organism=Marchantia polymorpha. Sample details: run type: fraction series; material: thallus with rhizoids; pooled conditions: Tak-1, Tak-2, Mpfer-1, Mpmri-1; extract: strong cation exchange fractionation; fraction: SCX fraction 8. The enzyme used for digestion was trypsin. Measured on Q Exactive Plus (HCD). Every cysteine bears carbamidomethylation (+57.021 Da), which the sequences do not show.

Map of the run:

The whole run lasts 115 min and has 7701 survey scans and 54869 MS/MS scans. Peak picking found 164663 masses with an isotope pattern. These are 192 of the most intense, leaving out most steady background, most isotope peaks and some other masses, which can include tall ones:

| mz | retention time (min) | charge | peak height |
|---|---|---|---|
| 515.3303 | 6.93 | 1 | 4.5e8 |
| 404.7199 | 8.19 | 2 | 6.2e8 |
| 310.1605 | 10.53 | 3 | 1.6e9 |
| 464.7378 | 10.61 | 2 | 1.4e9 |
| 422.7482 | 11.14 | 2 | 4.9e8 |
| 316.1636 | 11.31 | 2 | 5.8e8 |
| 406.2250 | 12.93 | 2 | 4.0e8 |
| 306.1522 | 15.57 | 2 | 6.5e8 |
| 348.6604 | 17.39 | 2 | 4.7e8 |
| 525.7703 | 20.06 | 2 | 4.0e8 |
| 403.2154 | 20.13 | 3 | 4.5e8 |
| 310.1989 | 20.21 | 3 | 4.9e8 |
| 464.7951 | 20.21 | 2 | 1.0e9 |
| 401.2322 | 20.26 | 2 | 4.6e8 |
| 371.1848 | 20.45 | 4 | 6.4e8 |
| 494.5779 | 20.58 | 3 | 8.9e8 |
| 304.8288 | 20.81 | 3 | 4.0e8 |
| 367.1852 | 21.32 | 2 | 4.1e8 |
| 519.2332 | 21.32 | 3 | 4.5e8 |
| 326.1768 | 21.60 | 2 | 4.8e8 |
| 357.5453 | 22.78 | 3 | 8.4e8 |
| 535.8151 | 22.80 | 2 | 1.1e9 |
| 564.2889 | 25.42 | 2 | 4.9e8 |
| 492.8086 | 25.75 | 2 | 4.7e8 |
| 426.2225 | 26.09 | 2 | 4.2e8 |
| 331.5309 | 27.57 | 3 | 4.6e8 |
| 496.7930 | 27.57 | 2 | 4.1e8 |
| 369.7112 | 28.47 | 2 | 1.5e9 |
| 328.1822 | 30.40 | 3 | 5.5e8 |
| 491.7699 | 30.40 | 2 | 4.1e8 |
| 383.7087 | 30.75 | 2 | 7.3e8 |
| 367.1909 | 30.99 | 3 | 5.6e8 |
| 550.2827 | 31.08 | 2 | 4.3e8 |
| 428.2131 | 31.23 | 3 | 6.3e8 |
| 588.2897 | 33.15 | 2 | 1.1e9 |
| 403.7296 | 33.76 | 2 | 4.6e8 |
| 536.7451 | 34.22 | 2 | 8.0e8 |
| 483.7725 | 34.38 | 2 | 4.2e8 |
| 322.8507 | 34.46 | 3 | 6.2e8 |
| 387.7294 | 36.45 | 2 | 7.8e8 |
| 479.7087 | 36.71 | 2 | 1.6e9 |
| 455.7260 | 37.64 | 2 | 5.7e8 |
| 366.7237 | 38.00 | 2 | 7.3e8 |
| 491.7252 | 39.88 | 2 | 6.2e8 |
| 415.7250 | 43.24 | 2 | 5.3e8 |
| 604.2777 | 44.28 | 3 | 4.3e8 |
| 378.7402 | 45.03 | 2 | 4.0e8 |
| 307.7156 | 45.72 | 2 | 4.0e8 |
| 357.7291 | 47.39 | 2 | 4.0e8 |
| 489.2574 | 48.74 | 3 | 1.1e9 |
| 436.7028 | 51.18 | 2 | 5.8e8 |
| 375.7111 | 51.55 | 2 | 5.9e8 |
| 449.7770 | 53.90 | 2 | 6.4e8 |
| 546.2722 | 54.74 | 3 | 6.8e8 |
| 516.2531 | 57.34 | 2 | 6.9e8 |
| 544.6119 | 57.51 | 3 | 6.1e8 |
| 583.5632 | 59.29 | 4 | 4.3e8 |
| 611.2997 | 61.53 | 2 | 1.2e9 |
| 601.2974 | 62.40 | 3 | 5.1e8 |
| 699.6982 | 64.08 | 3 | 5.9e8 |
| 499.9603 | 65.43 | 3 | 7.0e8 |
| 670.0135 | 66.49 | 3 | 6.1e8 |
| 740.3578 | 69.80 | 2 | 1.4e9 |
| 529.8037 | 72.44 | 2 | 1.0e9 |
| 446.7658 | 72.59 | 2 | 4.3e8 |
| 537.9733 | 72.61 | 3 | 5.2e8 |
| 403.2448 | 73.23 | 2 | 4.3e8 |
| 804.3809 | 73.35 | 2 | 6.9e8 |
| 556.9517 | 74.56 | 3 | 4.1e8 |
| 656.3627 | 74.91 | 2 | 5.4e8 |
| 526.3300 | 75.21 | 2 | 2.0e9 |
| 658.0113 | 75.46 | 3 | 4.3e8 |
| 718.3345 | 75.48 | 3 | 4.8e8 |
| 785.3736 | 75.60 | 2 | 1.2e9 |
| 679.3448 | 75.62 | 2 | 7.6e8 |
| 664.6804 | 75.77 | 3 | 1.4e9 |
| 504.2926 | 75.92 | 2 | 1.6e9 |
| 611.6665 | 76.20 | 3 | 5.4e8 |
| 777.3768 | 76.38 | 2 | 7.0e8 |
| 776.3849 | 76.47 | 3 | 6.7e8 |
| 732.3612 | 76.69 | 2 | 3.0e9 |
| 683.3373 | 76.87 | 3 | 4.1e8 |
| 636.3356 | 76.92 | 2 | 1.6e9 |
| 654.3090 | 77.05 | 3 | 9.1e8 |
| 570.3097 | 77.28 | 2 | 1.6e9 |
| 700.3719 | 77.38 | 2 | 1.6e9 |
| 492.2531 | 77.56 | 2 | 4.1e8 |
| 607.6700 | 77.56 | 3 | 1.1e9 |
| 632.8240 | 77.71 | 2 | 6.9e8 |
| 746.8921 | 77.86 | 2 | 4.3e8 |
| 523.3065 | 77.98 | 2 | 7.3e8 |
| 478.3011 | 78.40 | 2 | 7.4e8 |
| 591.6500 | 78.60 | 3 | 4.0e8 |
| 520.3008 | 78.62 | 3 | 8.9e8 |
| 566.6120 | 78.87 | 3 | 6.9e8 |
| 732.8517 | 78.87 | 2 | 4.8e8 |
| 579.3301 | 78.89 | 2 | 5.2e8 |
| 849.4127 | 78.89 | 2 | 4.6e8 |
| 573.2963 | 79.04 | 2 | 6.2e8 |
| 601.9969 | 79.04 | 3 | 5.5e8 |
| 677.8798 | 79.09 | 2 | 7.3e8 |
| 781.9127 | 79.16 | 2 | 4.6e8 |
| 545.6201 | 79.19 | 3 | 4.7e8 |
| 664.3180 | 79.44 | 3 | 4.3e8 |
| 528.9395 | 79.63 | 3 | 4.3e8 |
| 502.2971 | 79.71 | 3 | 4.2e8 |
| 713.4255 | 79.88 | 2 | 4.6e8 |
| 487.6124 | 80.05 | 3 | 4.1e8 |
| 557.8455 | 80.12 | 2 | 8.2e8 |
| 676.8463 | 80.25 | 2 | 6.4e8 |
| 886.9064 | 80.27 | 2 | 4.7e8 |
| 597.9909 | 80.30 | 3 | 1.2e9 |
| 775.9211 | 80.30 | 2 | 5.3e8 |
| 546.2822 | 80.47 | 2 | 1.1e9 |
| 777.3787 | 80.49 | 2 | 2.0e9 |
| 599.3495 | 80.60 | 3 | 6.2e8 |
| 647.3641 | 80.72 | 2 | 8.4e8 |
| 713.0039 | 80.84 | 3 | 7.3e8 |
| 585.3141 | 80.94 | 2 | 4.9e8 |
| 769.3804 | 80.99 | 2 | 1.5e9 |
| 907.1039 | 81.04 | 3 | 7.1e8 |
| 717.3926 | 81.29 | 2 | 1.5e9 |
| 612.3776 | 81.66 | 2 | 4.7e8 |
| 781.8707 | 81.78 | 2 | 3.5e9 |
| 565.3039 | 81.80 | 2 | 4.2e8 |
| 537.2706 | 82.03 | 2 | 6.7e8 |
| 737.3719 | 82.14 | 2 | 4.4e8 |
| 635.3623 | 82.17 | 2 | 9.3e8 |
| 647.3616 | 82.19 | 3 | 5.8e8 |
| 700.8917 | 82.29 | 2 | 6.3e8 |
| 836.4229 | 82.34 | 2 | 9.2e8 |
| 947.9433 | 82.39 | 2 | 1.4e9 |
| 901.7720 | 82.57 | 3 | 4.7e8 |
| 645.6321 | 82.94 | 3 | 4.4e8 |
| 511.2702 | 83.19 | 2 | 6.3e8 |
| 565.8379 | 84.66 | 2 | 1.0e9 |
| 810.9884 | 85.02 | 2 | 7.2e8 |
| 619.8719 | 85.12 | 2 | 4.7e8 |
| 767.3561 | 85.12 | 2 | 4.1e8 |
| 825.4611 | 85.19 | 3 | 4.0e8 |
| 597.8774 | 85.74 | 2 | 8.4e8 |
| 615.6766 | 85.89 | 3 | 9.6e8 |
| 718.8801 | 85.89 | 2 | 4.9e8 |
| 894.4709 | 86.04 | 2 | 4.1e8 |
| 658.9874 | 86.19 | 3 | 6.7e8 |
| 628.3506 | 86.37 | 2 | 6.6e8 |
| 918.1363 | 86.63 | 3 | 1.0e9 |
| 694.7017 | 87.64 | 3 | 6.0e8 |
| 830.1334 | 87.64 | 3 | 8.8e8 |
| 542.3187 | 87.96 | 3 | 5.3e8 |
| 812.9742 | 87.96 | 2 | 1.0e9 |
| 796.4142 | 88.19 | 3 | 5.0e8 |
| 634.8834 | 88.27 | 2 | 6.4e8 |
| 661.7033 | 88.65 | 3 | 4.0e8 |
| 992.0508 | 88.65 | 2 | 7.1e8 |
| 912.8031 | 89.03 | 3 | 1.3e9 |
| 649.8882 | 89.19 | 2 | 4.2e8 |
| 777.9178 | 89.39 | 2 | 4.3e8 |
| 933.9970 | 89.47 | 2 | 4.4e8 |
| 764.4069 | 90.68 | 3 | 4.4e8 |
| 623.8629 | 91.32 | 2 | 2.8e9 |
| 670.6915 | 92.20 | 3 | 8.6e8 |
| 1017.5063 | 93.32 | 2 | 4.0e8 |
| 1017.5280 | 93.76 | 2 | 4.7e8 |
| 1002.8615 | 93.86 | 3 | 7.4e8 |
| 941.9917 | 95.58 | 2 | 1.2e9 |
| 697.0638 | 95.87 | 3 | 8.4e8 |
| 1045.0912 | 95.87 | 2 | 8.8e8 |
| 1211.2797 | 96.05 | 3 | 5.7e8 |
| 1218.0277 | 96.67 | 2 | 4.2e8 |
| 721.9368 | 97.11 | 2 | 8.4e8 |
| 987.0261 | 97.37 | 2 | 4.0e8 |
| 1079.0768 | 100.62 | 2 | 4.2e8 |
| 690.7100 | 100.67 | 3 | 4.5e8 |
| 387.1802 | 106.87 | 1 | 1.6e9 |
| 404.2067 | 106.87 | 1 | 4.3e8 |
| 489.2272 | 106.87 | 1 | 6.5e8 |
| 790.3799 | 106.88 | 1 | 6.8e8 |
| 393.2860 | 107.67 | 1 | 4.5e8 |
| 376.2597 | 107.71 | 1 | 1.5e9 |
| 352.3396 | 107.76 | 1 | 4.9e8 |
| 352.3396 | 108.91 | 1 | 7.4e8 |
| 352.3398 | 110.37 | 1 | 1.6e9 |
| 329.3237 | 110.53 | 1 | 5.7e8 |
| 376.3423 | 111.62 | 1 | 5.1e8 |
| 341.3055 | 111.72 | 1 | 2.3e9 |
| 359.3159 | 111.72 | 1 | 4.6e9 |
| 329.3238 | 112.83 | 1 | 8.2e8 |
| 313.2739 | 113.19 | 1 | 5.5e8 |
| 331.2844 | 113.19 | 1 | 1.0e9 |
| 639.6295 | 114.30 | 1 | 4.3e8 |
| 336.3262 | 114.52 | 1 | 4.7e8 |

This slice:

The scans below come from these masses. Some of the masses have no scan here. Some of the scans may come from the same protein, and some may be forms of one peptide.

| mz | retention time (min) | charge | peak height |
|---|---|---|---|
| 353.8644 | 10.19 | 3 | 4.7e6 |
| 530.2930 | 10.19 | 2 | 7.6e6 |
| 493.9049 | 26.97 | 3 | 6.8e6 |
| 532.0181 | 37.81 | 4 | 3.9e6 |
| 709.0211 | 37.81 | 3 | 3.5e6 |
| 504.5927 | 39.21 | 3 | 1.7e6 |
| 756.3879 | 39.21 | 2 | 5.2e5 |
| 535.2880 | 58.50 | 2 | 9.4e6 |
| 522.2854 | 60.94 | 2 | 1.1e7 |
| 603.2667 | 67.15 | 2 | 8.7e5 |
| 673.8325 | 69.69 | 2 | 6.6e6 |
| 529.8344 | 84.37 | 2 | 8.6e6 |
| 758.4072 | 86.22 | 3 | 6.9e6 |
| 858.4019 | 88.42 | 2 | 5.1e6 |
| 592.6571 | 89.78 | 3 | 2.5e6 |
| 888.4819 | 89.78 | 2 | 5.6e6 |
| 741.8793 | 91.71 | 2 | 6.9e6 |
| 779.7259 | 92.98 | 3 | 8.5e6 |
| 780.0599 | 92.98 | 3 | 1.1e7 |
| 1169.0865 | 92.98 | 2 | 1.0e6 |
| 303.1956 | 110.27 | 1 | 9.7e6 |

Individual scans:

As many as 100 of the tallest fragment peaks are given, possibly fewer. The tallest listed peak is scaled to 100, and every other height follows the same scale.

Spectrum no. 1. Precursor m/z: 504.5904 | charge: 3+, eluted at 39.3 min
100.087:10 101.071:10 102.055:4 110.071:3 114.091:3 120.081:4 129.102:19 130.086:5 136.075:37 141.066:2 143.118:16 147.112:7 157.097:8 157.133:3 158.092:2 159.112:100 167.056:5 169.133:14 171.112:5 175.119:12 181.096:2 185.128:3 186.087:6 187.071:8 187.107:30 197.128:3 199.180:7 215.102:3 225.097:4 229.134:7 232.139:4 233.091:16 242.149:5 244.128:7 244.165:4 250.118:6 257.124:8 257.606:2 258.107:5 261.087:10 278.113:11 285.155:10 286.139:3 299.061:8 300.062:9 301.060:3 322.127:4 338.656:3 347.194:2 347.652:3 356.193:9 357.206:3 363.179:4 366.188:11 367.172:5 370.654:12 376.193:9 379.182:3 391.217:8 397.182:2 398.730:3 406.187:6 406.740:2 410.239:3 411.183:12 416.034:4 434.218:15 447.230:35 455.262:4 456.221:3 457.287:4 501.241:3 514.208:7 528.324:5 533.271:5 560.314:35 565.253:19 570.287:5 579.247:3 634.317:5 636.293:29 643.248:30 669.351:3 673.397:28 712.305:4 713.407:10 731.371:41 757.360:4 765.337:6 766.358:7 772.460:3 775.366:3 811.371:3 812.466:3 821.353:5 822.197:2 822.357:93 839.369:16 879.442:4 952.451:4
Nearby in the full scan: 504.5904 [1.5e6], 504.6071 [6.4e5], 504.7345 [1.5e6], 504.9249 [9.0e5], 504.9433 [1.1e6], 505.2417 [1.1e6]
Possible sequences:
  SHAAM(+15.99)EPVIIASNR: 99%
Source protein: Lipoxygenase (AXG93_4776s1460, A0A176VTP0)
Peak assignments:
175.119: y1+
376.193: y3+
447.230: y4+
560.314: y5+
673.397: y6+
772.460: y7+
225.097: b2+
367.172: b4+
514.208: b5+
257.606: b5++
643.248: b6+
322.127: b6++
370.654: b7++
839.369: b8+
952.451: b9+
533.271: b10++
158.092: y1-NH3+
579.247: b6-CH4SO+
775.366: b8-CH4SO+
821.353: b8-H2O+
411.183: b8-H2O++
811.371: a8+
102.055: immonium E
110.071: immonium H

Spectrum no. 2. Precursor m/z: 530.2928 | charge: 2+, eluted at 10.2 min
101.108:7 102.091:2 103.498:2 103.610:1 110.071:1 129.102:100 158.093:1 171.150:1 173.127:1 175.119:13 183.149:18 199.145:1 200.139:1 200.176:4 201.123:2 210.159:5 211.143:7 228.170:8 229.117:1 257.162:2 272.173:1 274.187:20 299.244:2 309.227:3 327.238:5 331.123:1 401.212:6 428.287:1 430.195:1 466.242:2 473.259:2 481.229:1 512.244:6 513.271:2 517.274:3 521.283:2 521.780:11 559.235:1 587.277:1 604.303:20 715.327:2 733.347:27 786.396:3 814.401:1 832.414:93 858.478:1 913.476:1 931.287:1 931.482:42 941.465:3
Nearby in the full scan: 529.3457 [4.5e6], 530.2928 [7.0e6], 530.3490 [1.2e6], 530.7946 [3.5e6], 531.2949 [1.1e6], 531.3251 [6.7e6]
Possible sequences:
  KVVESNEVR: 99%
Source protein: Histidine--tRNA ligase, cytoplasmic (AXG93_3415s1320, A0A176WGV7)
Peak assignments:
175.119: y1+
274.187: y2+
517.274: y4+
604.303: y5+
733.347: y6+
832.414: y7+
931.482: y8+
466.242: y8++
228.170: b2+
327.238: b3+
786.396: b7+
158.093: y1-NH3+
257.162: y2-NH3+
587.277: y5-NH3+
814.401: y7-H2O+
913.476: y8-H2O+
210.159: b2-H2O+
211.143: b2-NH3+
309.227: b3-H2O+
101.108: a1+
200.176: a2+
299.244: a3+
521.283: prec-H2O++
521.780: prec-NH3++
171.150: internal-VV-CO
199.145: internal-VV
201.123: internal-VE-CO
229.117: internal-VE
331.123: internal-ESN
430.195: internal-VESN

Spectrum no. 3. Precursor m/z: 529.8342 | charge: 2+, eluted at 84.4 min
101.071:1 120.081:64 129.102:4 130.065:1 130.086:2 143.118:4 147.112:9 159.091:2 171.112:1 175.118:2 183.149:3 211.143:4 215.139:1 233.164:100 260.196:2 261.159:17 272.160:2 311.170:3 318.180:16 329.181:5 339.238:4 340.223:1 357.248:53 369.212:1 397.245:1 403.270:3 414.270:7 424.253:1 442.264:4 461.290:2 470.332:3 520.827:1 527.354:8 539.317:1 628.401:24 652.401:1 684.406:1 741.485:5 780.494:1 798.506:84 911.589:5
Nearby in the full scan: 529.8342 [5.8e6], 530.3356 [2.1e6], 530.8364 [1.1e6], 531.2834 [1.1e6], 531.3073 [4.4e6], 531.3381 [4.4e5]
Possible sequences:
  FIGITGLPLK: 99%
Source protein: NADP-dependent oxidoreductase domain-containing protein (AXG93_1200s1250, A0A176WKV5)
Peak assignments:
147.112: y1+
260.196: y2+
357.248: y3+
470.332: y4+
527.354: y5+
628.401: y6+
741.485: y7+
798.506: y8+
911.589: y9+
261.159: b2+
318.180: b3+
129.102: y1-H2O+
130.086: y1-NH3+
339.238: y3-H2O+
340.223: y3-NH3+
780.494: y8-H2O+
684.406: b7-H2O+
233.164: a2+
520.827: prec-H2O++
143.118: internal-IG-CO
171.112: internal-IG
183.149: internal-LP-CO
211.143: internal-LP
215.139: internal-IT
272.160: internal-GIT
329.181: internal-GITG
369.212: internal-TGLP
120.081: immonium F

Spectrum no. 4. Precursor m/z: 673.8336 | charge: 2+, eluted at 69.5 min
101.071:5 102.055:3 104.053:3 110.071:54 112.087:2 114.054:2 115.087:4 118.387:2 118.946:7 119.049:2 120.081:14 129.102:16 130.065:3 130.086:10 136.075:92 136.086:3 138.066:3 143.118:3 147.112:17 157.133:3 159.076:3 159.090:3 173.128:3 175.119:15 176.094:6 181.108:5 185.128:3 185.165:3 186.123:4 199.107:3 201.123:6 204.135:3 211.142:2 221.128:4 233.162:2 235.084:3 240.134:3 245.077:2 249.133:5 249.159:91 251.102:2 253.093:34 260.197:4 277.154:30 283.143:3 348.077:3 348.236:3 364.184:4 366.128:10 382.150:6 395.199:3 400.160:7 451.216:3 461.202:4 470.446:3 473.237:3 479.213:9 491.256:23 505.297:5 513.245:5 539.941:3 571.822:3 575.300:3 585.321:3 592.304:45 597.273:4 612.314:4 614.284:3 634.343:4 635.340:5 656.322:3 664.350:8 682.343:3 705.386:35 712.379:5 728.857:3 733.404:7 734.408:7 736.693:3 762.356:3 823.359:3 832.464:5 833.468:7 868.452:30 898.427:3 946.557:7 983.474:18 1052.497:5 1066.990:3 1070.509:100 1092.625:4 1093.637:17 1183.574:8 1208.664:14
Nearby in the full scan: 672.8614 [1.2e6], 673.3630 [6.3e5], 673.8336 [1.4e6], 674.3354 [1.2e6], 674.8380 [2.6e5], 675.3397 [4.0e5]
Possible sequences:
  YLSDYLTGSATR: 99%
Source protein: Histidine--tRNA ligase, cytoplasmic (AXG93_3415s1320, A0A176WGV7)
Peak assignments:
175.119: y1+
491.256: y5+
592.304: y6+
705.386: y7+
868.452: y8+
983.474: y9+
1070.509: y10+
277.154: b2+
364.184: b3+
479.213: b4+
1052.497: y10-H2O+
461.202: b4-H2O+
249.159: a2+
451.216: a4+
159.076: internal-TG
173.128: internal-LS-CO
201.123: internal-LS
366.128: internal-SDY
112.087: immonium R-NH3
136.075: immonium Y

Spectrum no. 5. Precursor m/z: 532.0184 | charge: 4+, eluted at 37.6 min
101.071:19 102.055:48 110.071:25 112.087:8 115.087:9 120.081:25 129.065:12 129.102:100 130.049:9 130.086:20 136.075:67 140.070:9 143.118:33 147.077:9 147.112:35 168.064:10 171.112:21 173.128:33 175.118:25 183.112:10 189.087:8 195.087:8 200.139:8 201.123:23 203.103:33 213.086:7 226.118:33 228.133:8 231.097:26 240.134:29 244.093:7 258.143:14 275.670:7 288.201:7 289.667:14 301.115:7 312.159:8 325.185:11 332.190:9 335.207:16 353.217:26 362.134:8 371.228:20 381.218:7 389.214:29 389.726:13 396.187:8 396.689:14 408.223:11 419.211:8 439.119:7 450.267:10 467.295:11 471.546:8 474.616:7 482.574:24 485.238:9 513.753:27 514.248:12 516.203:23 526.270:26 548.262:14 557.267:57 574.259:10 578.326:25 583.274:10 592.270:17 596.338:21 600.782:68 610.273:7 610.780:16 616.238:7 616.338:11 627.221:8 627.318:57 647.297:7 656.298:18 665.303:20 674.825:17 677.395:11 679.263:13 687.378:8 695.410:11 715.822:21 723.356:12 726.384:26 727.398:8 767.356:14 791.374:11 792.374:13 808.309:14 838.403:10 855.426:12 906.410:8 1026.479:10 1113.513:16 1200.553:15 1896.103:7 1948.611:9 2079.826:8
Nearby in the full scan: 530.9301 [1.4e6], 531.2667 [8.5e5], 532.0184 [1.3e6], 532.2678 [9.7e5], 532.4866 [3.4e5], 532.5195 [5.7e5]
Possible sequences:
  EKLPQVTESSGNEVTHGNAK: 99%
Source protein: Histidine--tRNA ligase, cytoplasmic (AXG93_3415s1320, A0A176WGV7)
Peak assignments:
147.112: y1+
332.190: y3+
389.214: y4+
526.270: y5+
627.318: y6+
726.384: y7+
855.426: y8+
485.238: y9++
1026.479: y10+
513.753: y10++
1113.513: y11+
557.267: y11++
1200.553: y12+
600.782: y12++
665.303: y13++
715.822: y14++
258.143: b2+
371.228: b3+
596.338: b5+
695.410: b6+
129.102: y1-H2O+
130.086: y1-NH3+
200.139: y2-H2O+
201.123: y2-NH3+
838.403: y8-NH3+
419.211: y8-H2O++
548.262: y11-H2O++
592.270: y12-NH3++
656.298: y13-H2O++
240.134: b2-H2O+
353.217: b3-H2O+
450.267: b4-H2O+
578.326: b5-H2O+
289.667: b5-H2O++
677.395: b6-H2O+
389.726: b7-H2O++
102.055: a1+
195.087: internal-HG
203.103: internal-TE-CO
213.086: internal-TE-H2O
226.118: internal-PQ
228.133: internal-QV
231.097: internal-TE
244.093: internal-NE
301.115: internal-GNE
325.185: internal-PQV
467.295: internal-KLPQ
101.071: immonium Q
110.071: immonium H

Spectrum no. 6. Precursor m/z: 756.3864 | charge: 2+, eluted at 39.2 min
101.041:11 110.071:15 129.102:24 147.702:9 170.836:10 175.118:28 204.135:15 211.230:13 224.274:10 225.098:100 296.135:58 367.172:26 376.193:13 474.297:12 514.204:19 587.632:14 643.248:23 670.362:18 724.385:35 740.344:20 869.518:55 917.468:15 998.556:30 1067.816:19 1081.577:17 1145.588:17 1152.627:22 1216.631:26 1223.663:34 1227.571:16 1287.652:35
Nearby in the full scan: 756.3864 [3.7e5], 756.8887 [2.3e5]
Same neutral mass as scan 1, at another charge and at about the same time. The peaks in common include that scan's b2+, b4+, b5+, b6+, y1+ and y3+.
Possible sequences:
  SHAAM(+15.99)EPVIIASNR: 99%
Source protein: Lipoxygenase (AXG93_4776s1460, A0A176VTP0)
Peak assignments:
175.118: y1+
376.193: y3+
869.518: y8+
998.556: y9+
1145.588: y10+
1216.631: y11+
225.098: b2+
296.135: b3+
367.172: b4+
514.204: b5+
643.248: b6+
1152.627: y11-CH4SO+
1223.663: y12-CH4SO+
724.385: prec-CH4SO++
110.071: immonium H

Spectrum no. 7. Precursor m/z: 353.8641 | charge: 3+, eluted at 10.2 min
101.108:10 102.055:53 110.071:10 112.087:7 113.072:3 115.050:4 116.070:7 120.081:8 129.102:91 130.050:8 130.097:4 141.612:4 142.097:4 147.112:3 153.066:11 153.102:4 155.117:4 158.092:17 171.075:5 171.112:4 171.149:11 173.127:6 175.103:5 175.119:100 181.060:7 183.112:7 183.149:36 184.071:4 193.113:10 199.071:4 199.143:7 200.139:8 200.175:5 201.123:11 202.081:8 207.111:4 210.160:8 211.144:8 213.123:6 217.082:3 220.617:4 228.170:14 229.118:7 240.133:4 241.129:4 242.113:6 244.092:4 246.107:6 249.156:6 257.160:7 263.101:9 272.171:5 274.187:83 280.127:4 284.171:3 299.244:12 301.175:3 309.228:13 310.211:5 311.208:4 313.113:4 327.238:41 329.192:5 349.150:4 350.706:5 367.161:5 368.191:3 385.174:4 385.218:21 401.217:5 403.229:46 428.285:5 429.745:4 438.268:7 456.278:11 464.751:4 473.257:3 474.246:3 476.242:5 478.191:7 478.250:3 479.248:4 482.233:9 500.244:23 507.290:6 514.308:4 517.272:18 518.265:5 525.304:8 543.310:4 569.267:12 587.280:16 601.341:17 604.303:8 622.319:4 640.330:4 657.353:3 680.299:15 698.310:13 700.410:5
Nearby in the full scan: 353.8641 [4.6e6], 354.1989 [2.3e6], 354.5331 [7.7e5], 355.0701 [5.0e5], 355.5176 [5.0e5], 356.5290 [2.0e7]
Same neutral mass as scan 2, at another charge and at about the same time. Shared peaks include that scan's b2+, b3+, y1+, y2+, y4+ and y5+.
Possible sequences:
  KVVESNEVR: 99%
Source protein: Histidine--tRNA ligase, cytoplasmic (AXG93_3415s1320, A0A176WGV7)
Peak assignments:
175.119: y1+
274.187: y2+
403.229: y3+
517.272: y4+
604.303: y5+
228.170: b2+
327.238: b3+
456.278: b4+
543.310: b5+
657.353: b6+
158.092: y1-NH3+
257.160: y2-NH3+
385.218: y3-H2O+
193.113: y3-H2O++
500.244: y4-NH3+
587.280: y5-NH3+
210.160: b2-H2O+
211.144: b2-NH3+
309.228: b3-H2O+
310.211: b3-NH3+
155.117: b3-H2O++
438.268: b4-H2O+
525.304: b5-H2O+
640.330: b6-NH3+
101.108: a1+
200.175: a2+
299.244: a3+
428.285: a4+
171.149: internal-VV-CO
184.071: internal-SN-H2O
199.071: internal-ES-H2O
199.143: internal-VV
201.123: internal-VE-CO
202.081: internal-SN
217.082: internal-ES
229.118: internal-VE
244.092: internal-NE
102.055: immonium E
112.087: immonium R-NH3

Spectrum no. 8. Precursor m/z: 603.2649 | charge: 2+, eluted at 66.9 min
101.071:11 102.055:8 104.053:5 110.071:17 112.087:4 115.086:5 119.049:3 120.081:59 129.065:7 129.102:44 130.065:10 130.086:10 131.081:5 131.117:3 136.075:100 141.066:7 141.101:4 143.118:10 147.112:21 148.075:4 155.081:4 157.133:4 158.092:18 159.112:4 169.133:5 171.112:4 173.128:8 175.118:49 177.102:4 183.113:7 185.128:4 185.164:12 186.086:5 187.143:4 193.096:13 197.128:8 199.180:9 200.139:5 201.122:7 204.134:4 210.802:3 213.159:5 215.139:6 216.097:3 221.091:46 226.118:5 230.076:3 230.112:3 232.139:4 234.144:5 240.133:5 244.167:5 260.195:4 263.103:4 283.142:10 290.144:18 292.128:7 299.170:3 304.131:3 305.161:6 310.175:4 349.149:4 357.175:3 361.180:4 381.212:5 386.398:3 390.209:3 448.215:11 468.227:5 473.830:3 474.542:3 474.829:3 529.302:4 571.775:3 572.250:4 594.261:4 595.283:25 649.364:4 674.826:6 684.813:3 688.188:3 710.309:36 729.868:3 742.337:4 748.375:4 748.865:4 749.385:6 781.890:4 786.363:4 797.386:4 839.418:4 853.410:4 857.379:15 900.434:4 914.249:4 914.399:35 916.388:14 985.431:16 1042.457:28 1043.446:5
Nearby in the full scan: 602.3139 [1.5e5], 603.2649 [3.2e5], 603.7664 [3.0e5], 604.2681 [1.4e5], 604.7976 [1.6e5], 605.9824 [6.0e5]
Possible sequences:
  YGAGFDFSADR: 99%
Source protein: NADP-dependent oxidoreductase domain-containing protein (AXG93_1200s1250, A0A176WKV5)
Peak assignments:
175.118: y1+
290.144: y2+
361.180: y3+
448.215: y4+
595.283: y5+
710.309: y6+
857.379: y7+
914.399: y8+
985.431: y9+
1042.457: y10+
221.091: b2+
292.128: b3+
349.149: b4+
916.388: b9+
158.092: y1-NH3+
193.096: a2+
594.261: prec-H2O++
101.071: internal-GA-CO
129.065: internal-GA
186.086: internal-GAG
263.103: internal-FD
112.087: immonium R-NH3
120.081: immonium F
136.075: immonium Y

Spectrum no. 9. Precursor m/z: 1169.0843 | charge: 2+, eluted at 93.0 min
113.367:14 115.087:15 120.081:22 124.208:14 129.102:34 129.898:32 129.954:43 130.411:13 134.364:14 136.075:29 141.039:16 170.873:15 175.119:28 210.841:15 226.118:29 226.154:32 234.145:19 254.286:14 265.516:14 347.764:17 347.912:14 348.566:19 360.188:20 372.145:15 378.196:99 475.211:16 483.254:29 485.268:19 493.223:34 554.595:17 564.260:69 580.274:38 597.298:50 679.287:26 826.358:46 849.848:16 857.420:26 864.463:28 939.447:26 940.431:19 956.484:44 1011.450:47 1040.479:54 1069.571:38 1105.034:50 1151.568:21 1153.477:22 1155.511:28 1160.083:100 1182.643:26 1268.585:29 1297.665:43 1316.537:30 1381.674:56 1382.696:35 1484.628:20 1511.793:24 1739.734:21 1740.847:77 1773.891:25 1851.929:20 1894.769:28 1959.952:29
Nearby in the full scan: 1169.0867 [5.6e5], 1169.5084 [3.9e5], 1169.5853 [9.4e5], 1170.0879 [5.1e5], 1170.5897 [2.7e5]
Possible sequences:
  KPQENPYVLLDTIFDADGSSK: 99%
Source protein: Lipoxygenase (AXG93_4776s1460, A0A176VTP0)
Peak assignments:
234.145: y2+
378.196: y4+
493.223: y5+
564.260: y6+
679.287: y7+
826.358: y8+
939.447: y9+
1040.479: y10+
1155.511: y11+
1268.585: y12+
1381.674: y13+
1740.847: y16+
1105.034: y20++
226.154: b2+
483.254: b4+
597.298: b5+
857.420: b7+
956.484: b8+
1069.571: b9+
1182.643: b10+
1297.665: b11+
1511.793: b13+
1773.891: b15+
1959.952: b17+
129.102: y1-H2O+
360.188: y4-H2O+
475.211: y5-H2O+
580.274: b5-NH3+
1160.083: prec-H2O++
226.118: internal-PQ
120.081: immonium F
136.075: immonium Y

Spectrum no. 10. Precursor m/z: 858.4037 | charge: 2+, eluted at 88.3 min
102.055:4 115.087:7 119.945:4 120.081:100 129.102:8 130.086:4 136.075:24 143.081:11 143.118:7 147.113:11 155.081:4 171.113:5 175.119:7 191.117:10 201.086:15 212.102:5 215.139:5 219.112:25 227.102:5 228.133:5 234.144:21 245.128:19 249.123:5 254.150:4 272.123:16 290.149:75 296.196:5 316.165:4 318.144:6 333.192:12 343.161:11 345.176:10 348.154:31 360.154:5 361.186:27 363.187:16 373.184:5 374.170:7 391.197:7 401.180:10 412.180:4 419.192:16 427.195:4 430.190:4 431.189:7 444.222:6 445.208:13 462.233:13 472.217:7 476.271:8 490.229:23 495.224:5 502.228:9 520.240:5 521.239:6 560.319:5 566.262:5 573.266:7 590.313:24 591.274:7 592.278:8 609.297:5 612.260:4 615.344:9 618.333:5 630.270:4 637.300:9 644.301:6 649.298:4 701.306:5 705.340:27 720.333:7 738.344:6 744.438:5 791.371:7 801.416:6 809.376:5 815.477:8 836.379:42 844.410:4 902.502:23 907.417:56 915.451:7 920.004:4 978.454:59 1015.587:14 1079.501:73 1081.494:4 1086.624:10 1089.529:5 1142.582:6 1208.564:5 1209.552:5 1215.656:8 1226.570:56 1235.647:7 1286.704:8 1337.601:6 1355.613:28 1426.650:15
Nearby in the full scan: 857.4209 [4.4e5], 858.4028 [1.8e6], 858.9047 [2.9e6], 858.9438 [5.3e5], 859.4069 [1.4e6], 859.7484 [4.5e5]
Possible sequences:
  AAFAEFTAAMDNLESK: 99%
Source protein: Lipoxygenase (AXG93_4776s1460, A0A176VTP0)
Peak assignments:
147.113: y1+
234.144: y2+
363.187: y3+
476.271: y4+
590.313: y5+
705.340: y6+
836.379: y7+
907.417: y8+
978.454: y9+
1079.501: y10+
1226.570: y11+
1355.613: y12+
1426.650: y13+
143.081: b2+
290.149: b3+
361.186: b4+
490.229: b5+
637.300: b6+
738.344: b7+
809.376: b8+
129.102: y1-H2O+
130.086: y1-NH3+
345.176: y3-H2O+
445.208: y8-H2O++
1208.564: y11-H2O+
1209.552: y11-NH3+
1337.601: y12-H2O+
472.217: b5-H2O+
720.333: b7-H2O+
791.371: b8-H2O+
115.087: a2+
333.192: a4+
462.233: a5+
191.117: internal-AF-CO
201.086: internal-AE
219.112: internal-AF
228.133: internal-NL
249.123: internal-FT
343.161: internal-DNL
348.154: internal-FAE
391.197: internal-FTAA
419.192: internal-AFAE
495.224: internal-FAEF
102.055: immonium E
120.081: immonium F
Probably co-isolated: VTLFLNLANDPTIER (2+), giving y1+ 175.119, y5+ 615.344, y7+ 844.410, y8+ 915.451, y10+ 1142.582

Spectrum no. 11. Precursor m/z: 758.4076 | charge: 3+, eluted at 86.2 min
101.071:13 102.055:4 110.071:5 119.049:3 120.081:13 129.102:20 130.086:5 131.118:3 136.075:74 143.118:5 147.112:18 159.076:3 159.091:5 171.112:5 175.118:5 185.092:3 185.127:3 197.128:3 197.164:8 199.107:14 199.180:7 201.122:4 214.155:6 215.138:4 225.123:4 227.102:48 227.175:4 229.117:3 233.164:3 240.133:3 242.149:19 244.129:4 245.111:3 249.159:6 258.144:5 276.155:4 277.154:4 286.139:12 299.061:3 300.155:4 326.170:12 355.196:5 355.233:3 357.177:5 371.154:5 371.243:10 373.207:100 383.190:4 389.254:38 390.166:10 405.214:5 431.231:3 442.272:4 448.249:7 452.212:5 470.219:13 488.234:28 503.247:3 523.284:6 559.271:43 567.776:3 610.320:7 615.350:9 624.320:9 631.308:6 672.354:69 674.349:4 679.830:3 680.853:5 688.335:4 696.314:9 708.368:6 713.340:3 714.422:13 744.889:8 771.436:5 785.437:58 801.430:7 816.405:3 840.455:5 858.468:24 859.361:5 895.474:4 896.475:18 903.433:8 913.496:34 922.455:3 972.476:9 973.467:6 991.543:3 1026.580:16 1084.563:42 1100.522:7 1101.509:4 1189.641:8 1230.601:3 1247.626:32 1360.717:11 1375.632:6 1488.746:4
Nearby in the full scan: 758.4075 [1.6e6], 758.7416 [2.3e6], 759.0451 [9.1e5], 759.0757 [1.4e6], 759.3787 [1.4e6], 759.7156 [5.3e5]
Possible sequences:
  KFIPEVGSPEYLQLIADPEK: 99%
Source protein: Lipoxygenase (AXG93_4776s1460, A0A176VTP0)
Peak assignments:
147.112: y1+
276.155: y2+
373.207: y3+
488.234: y4+
559.271: y5+
672.354: y6+
785.437: y7+
913.496: y8+
1026.580: y9+
1189.641: y10+
708.368: y12++
389.254: b3+
615.350: b5+
714.422: b6+
771.436: b7+
858.468: b8+
1084.563: b10+
1247.626: b11+
624.320: b11++
1360.717: b12+
680.853: b12++
744.889: b13++
801.430: b14++
129.102: y1-H2O+
130.086: y1-NH3+
258.144: y2-H2O+
355.196: y3-H2O+
470.219: y4-H2O+
896.475: y8-NH3+
448.249: y8-H2O++
371.243: b3-H2O+
840.455: b8-H2O+
1230.601: b11-NH3+
185.092: internal-SP
185.127: internal-IA
199.107: internal-PE-CO
199.180: internal-LI-CO
201.122: internal-EV-CO
214.155: internal-LQ-CO
227.102: internal-PE
227.175: internal-LI
229.117: internal-EV
242.149: internal-LQ
244.129: internal-VGS
249.159: internal-YL-CO
277.154: internal-YL
286.139: internal-EVG
300.155: internal-IAD
326.170: internal-PEV
355.233: internal-LQL
371.154: internal-GSPE
383.190: internal-PEVG
390.166: internal-PEY
405.214: internal-YLQ
503.247: internal-PEYL
631.308: internal-PEYLQ
101.071: immonium Q
102.055: immonium E
120.081: immonium F
136.075: immonium Y

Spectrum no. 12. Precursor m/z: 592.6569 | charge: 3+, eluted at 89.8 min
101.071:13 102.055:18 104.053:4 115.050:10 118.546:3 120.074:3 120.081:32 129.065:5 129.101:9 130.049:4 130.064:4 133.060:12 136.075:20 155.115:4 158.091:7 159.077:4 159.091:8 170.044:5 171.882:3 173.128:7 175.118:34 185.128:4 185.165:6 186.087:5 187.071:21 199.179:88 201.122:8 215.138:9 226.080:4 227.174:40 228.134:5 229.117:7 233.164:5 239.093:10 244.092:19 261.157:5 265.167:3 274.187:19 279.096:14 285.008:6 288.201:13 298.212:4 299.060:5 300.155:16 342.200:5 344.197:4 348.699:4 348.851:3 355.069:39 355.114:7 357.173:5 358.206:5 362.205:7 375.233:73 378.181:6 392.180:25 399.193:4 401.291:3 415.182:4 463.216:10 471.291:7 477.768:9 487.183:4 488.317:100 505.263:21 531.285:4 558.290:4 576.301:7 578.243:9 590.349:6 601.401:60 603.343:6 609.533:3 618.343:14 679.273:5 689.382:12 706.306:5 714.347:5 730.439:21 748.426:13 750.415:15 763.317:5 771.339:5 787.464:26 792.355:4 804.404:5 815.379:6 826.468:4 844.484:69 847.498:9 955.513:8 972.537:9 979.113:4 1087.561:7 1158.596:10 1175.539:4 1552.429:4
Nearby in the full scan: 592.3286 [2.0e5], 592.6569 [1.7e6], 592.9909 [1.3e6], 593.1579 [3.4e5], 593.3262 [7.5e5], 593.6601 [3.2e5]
Possible sequences:
  LIYDLADQGGEILSLR: 99%
Source protein: Histidine--tRNA ligase, cytoplasmic (AXG93_3415s1320, A0A176WGV7)
Peak assignments:
175.118: y1+
288.201: y2+
375.233: y3+
488.317: y4+
601.401: y5+
730.439: y6+
787.464: y7+
844.484: y8+
972.537: y9+
1087.561: y10+
1158.596: y11+
227.174: b2+
505.263: b4+
618.343: b5+
689.382: b6+
804.404: b7+
1175.539: b11+
158.091: y1-NH3+
358.206: y3-NH3+
471.291: y4-NH3+
826.468: y8-H2O+
955.513: y9-NH3+
477.768: y9-H2O++
199.179: a2+
590.349: a5+
115.050: internal-GG
159.077: internal-AD-CO
173.128: internal-LS-CO
185.128: internal-LA
186.087: internal-QG
187.071: internal-AD
201.122: internal-LS
229.117: internal-DL
244.092: internal-DQ
279.096: internal-YD
300.155: internal-DLA
357.173: internal-GGEI
392.180: internal-IYD
415.182: internal-DLAD
463.216: internal-YDLA
101.071: immonium Q
102.055: immonium E
136.075: immonium Y

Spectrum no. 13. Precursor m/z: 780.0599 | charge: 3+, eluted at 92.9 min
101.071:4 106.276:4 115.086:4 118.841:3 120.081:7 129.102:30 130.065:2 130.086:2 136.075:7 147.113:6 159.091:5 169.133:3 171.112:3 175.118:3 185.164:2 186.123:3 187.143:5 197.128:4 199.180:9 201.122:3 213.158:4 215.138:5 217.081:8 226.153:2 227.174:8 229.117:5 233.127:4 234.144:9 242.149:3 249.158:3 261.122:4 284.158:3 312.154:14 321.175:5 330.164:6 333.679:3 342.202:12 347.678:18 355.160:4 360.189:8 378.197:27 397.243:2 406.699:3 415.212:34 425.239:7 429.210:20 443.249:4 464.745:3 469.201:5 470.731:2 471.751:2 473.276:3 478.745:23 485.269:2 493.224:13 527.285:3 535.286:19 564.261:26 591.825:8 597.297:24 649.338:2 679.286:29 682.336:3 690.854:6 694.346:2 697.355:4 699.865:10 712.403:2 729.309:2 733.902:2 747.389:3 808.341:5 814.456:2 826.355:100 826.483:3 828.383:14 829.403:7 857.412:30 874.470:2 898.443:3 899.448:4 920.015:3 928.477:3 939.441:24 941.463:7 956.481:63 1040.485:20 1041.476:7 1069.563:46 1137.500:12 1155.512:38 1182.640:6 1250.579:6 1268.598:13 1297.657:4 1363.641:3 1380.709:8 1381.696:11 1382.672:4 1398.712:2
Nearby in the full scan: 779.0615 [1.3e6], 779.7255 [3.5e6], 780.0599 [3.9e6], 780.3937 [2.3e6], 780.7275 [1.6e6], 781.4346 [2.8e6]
Possible sequences:
  KPQENPYVLLDTIFDADGSSK as its M+1 isotope: 99%
Source protein: Lipoxygenase (AXG93_4776s1460, A0A176VTP0)
Peak assignments:
147.113: y1+
234.144: y2+
321.175: y3+
378.197: y4+
493.224: y5+
564.261: y6+
679.286: y7+
826.355: y8+
939.441: y9+
1040.485: y10+
1155.512: y11+
1268.598: y12+
226.153: b2+
597.297: b5+
694.346: b6+
347.678: b6++
857.412: b7+
429.210: b7++
956.481: b8+
478.745: b8++
1069.563: b9+
535.286: b9++
1182.640: b10+
591.825: b10++
649.338: b11++
1398.712: b12+
699.865: b12++
129.102: y1-H2O+
130.086: y1-NH3+
360.189: y4-H2O+
808.341: y8-H2O+
1137.500: y11-H2O+
1250.579: y12-H2O+
682.336: y13-H2O++
233.127: b4-H2O++
1380.709: b12-H2O+
690.854: b12-H2O++
185.164: internal-VL-CO
187.143: internal-TI-CO
197.128: internal-TI-H2O
199.180: internal-LL-CO
201.122: internal-LD-CO
213.158: internal-VL
215.138: internal-TI
217.081: internal-DT
227.174: internal-LL
229.117: internal-LD
261.122: internal-PY
312.154: internal-LDT-H2O
330.164: internal-LDT
342.202: internal-LLD
355.160: internal-PQE
443.249: internal-LLDT
469.201: internal-PQEN
473.276: internal-PYVL
101.071: immonium Q
120.081: immonium F
136.075: immonium Y

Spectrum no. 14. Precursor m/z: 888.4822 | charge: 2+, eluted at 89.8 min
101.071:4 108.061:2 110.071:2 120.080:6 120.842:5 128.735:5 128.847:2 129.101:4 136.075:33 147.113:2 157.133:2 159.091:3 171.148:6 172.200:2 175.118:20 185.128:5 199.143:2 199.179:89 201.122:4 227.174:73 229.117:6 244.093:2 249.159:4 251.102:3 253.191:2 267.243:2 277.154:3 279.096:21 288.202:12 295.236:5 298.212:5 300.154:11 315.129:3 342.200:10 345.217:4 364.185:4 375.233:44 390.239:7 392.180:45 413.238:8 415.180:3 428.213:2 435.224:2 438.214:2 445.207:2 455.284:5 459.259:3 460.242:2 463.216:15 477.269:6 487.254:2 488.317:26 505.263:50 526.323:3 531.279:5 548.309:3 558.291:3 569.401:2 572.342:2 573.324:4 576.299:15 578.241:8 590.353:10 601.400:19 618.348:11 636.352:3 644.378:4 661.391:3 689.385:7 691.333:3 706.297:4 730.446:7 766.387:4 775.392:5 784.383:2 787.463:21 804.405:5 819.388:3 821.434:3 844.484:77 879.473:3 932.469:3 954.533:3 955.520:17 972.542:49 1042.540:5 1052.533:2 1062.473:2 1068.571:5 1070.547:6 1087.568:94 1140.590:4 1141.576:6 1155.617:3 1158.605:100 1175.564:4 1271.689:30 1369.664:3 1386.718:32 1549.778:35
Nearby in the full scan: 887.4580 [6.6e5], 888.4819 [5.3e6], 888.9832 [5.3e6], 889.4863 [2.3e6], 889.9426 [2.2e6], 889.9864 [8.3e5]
The same neutral mass as scan 12, in a different charge state and at about the same time. Recurring here: scan 12's y4+, y5+, y6+, y7+, y8+, y9+, y10+ and y11+.
Possible sequences:
  LIYDLADQGGEILSLR: 99%
Source protein: Histidine--tRNA ligase, cytoplasmic (AXG93_3415s1320, A0A176WGV7)
Peak assignments:
175.118: y1+
288.202: y2+
375.233: y3+
488.317: y4+
601.400: y5+
730.446: y6+
787.463: y7+
844.484: y8+
972.542: y9+
1087.568: y10+
1158.605: y11+
1271.689: y12+
636.352: y12++
1386.718: y13+
1549.778: y14+
775.392: y14++
227.174: b2+
390.239: b3+
505.263: b4+
618.348: b5+
689.385: b6+
804.405: b7+
932.469: b8+
954.533: y9-H2O+
955.520: y9-NH3+
1070.547: y10-NH3+
1140.590: y11-H2O+
1141.576: y11-NH3+
766.387: y14-H2O++
487.254: b4-H2O+
199.179: a2+
477.269: a4+
590.353: a5+
661.391: a6+
879.473: prec-H2O++
157.133: internal-LA-CO
185.128: internal-LA
201.122: internal-LS
229.117: internal-DL
244.093: internal-DQ
249.159: internal-IY-CO
251.102: internal-YD-CO
277.154: internal-IY
279.096: internal-YD
300.154: internal-DLA
315.129: internal-ADQ
392.180: internal-IYD
413.238: internal-GEIL
415.180: internal-DLAD
428.213: internal-LADQ
463.216: internal-YDLA
101.071: immonium Q
136.075: immonium Y

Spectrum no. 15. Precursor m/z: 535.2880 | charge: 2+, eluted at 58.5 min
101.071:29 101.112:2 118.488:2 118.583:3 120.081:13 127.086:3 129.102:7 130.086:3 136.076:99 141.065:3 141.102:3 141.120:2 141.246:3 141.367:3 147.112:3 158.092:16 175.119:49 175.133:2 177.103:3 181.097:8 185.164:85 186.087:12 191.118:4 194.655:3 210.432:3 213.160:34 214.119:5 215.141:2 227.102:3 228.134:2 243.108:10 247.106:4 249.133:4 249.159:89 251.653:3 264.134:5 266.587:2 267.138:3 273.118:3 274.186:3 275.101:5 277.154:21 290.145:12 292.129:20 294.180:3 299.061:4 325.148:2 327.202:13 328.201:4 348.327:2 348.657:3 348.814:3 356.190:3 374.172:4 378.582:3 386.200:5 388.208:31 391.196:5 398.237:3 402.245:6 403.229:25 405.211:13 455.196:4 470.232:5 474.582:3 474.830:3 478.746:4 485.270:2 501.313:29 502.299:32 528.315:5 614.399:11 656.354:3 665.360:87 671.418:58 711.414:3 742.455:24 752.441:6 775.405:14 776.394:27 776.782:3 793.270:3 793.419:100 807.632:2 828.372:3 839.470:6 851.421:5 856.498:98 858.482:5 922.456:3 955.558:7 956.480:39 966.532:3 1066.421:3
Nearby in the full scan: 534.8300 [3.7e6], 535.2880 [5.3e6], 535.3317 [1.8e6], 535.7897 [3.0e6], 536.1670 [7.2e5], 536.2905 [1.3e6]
Possible sequences:
  IYQYVLDR: 99%
Source protein: NADP-dependent oxidoreductase domain-containing protein (AXG93_1200s1250, A0A176WKV5)
Peak assignments:
175.119: y1+
290.145: y2+
403.229: y3+
502.299: y4+
251.653: y4++
665.360: y5+
793.419: y6+
956.480: y7+
478.746: y7++
277.154: b2+
405.211: b3+
158.092: y1-NH3+
273.118: y2-NH3+
386.200: y3-NH3+
485.270: y4-NH3+
775.405: y6-H2O+
776.394: y6-NH3+
388.208: y6-H2O++
470.232: y7-NH3++
249.159: a2+
264.134: internal-YQ-CO
292.129: internal-YQ
391.196: internal-QYV
101.071: immonium Q
136.076: immonium Y
Probably co-isolated: LVNAGIVQVR (2+), giving b2+ 213.160, y2+ 274.186, b3+ 327.202, b4+ 398.237, y3+ 402.245, y4+ 501.313, y5+ 614.399, y6+ 671.418, y7+ 742.455, y8+ 856.498

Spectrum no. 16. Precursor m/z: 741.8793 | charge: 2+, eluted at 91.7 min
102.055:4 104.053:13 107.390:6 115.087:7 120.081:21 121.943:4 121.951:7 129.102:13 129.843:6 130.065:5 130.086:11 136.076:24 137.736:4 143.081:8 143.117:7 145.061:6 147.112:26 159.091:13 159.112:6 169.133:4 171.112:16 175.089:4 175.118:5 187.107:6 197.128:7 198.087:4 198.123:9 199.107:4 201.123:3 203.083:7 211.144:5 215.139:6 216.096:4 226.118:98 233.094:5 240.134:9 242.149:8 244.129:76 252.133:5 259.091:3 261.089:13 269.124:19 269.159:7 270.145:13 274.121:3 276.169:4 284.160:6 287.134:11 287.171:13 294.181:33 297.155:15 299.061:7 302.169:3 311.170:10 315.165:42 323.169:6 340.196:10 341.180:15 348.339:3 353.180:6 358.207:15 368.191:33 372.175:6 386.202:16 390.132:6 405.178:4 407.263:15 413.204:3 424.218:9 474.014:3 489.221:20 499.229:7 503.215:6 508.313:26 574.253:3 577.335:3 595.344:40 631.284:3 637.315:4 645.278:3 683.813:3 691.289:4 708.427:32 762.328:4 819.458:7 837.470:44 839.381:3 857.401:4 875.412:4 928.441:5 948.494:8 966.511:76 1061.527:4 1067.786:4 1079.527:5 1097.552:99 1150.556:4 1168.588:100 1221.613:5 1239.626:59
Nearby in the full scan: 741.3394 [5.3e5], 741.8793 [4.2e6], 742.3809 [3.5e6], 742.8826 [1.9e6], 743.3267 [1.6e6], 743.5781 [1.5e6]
Possible sequences:
  GSVAAMEELSTLFK: 99%
Source protein: Histidine--tRNA ligase, cytoplasmic (AXG93_3415s1320, A0A176WGV7)
Peak assignments:
147.112: y1+
294.181: y2+
407.263: y3+
508.313: y4+
595.344: y5+
708.427: y6+
837.470: y7+
966.511: y8+
1097.552: y9+
1168.588: y10+
1239.626: y11+
145.061: b2+
244.129: b3+
315.165: b4+
386.202: b5+
129.102: y1-H2O+
130.086: y1-NH3+
276.169: y2-H2O+
577.335: y5-H2O+
819.458: y7-H2O+
948.494: y8-H2O+
1221.613: y11-H2O+
226.118: b3-H2O+
297.155: b4-H2O+
368.191: b5-H2O+
499.229: b6-H2O+
287.171: a4+
358.207: a5+
115.087: internal-AA-CO
143.081: internal-AA
143.117: internal-VA-CO
159.112: internal-SV-CO
171.112: internal-VA
175.089: internal-AM-CO
187.107: internal-SV
197.128: internal-TL-H2O
201.123: internal-LS
203.083: internal-AM
215.139: internal-TL
233.094: internal-ME-CO
242.149: internal-VAA
259.091: internal-EE
261.089: internal-ME
274.121: internal-AAM
284.160: internal-LST-H2O
302.169: internal-LST
372.175: internal-EEL
390.132: internal-MEE
503.215: internal-MEEL
102.055: immonium E
104.053: immonium M
120.081: immonium F

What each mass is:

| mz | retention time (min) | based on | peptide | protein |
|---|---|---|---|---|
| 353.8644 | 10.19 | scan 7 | KVVESNEVR | Histidine--tRNA ligase, cytoplasmic (A0A176WGV7) |
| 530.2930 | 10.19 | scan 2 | KVVESNEVR | Histidine--tRNA ligase, cytoplasmic (A0A176WGV7) |
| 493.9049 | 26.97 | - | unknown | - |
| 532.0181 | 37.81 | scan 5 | EKLPQVTESSGNEVTHGNAK | Histidine--tRNA ligase, cytoplasmic (A0A176WGV7) |
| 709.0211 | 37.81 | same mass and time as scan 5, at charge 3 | EKLPQVTESSGNEVTHGNAK | Histidine--tRNA ligase, cytoplasmic (A0A176WGV7) |
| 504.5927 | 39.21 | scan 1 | SHAAM(+15.99)EPVIIASNR | Lipoxygenase (A0A176VTP0) |
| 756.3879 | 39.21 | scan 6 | SHAAM(+15.99)EPVIIASNR | Lipoxygenase (A0A176VTP0) |
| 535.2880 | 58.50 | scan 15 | IYQYVLDR | NADP-dependent oxidoreductase domain-containing protein (A0A176WKV5) |
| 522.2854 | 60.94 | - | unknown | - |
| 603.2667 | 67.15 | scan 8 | YGAGFDFSADR | NADP-dependent oxidoreductase domain-containing protein (A0A176WKV5) |
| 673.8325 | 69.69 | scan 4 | YLSDYLTGSATR | Histidine--tRNA ligase, cytoplasmic (A0A176WGV7) |
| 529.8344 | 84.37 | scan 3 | FIGITGLPLK | NADP-dependent oxidoreductase domain-containing protein (A0A176WKV5) |
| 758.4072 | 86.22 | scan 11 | KFIPEVGSPEYLQLIADPEK | Lipoxygenase (A0A176VTP0) |
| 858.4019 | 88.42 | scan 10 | AAFAEFTAAMDNLESK | Lipoxygenase (A0A176VTP0) |
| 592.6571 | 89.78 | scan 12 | LIYDLADQGGEILSLR | Histidine--tRNA ligase, cytoplasmic (A0A176WGV7) |
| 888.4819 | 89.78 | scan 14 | LIYDLADQGGEILSLR | Histidine--tRNA ligase, cytoplasmic (A0A176WGV7) |
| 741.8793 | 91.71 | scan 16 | GSVAAMEELSTLFK | Histidine--tRNA ligase, cytoplasmic (A0A176WGV7) |
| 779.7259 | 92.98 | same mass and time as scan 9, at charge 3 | KPQENPYVLLDTIFDADGSSK | Lipoxygenase (A0A176VTP0) |
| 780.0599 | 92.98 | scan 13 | KPQENPYVLLDTIFDADGSSK as its M+1 isotope | Lipoxygenase (A0A176VTP0) |
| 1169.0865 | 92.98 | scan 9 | KPQENPYVLLDTIFDADGSSK | Lipoxygenase (A0A176VTP0) |
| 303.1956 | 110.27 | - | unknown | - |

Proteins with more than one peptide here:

- Scans 1, 6, 9, 10, 11 and 13: 4 peptides of Lipoxygenase (AXG93_4776s1460, A0A176VTP0). These scans cover residues 426-446, 630-643, 843-862 and 910-925 of its 968 residues.
- Scans 2, 4, 5, 7, 12, 14 and 16: 5 peptides of Histidine--tRNA ligase, cytoplasmic (AXG93_3415s1320, A0A176WGV7). These scans cover residues 453-472, 505-516, 551-559, 619-634 and 801-814 of its 1002 residues.
- Scans 3, 8 and 15: 3 peptides of NADP-dependent oxidoreductase domain-containing protein (AXG93_1200s1250, A0A176WKV5). These scans cover residues 92-102 and 154-171 of its 320 residues.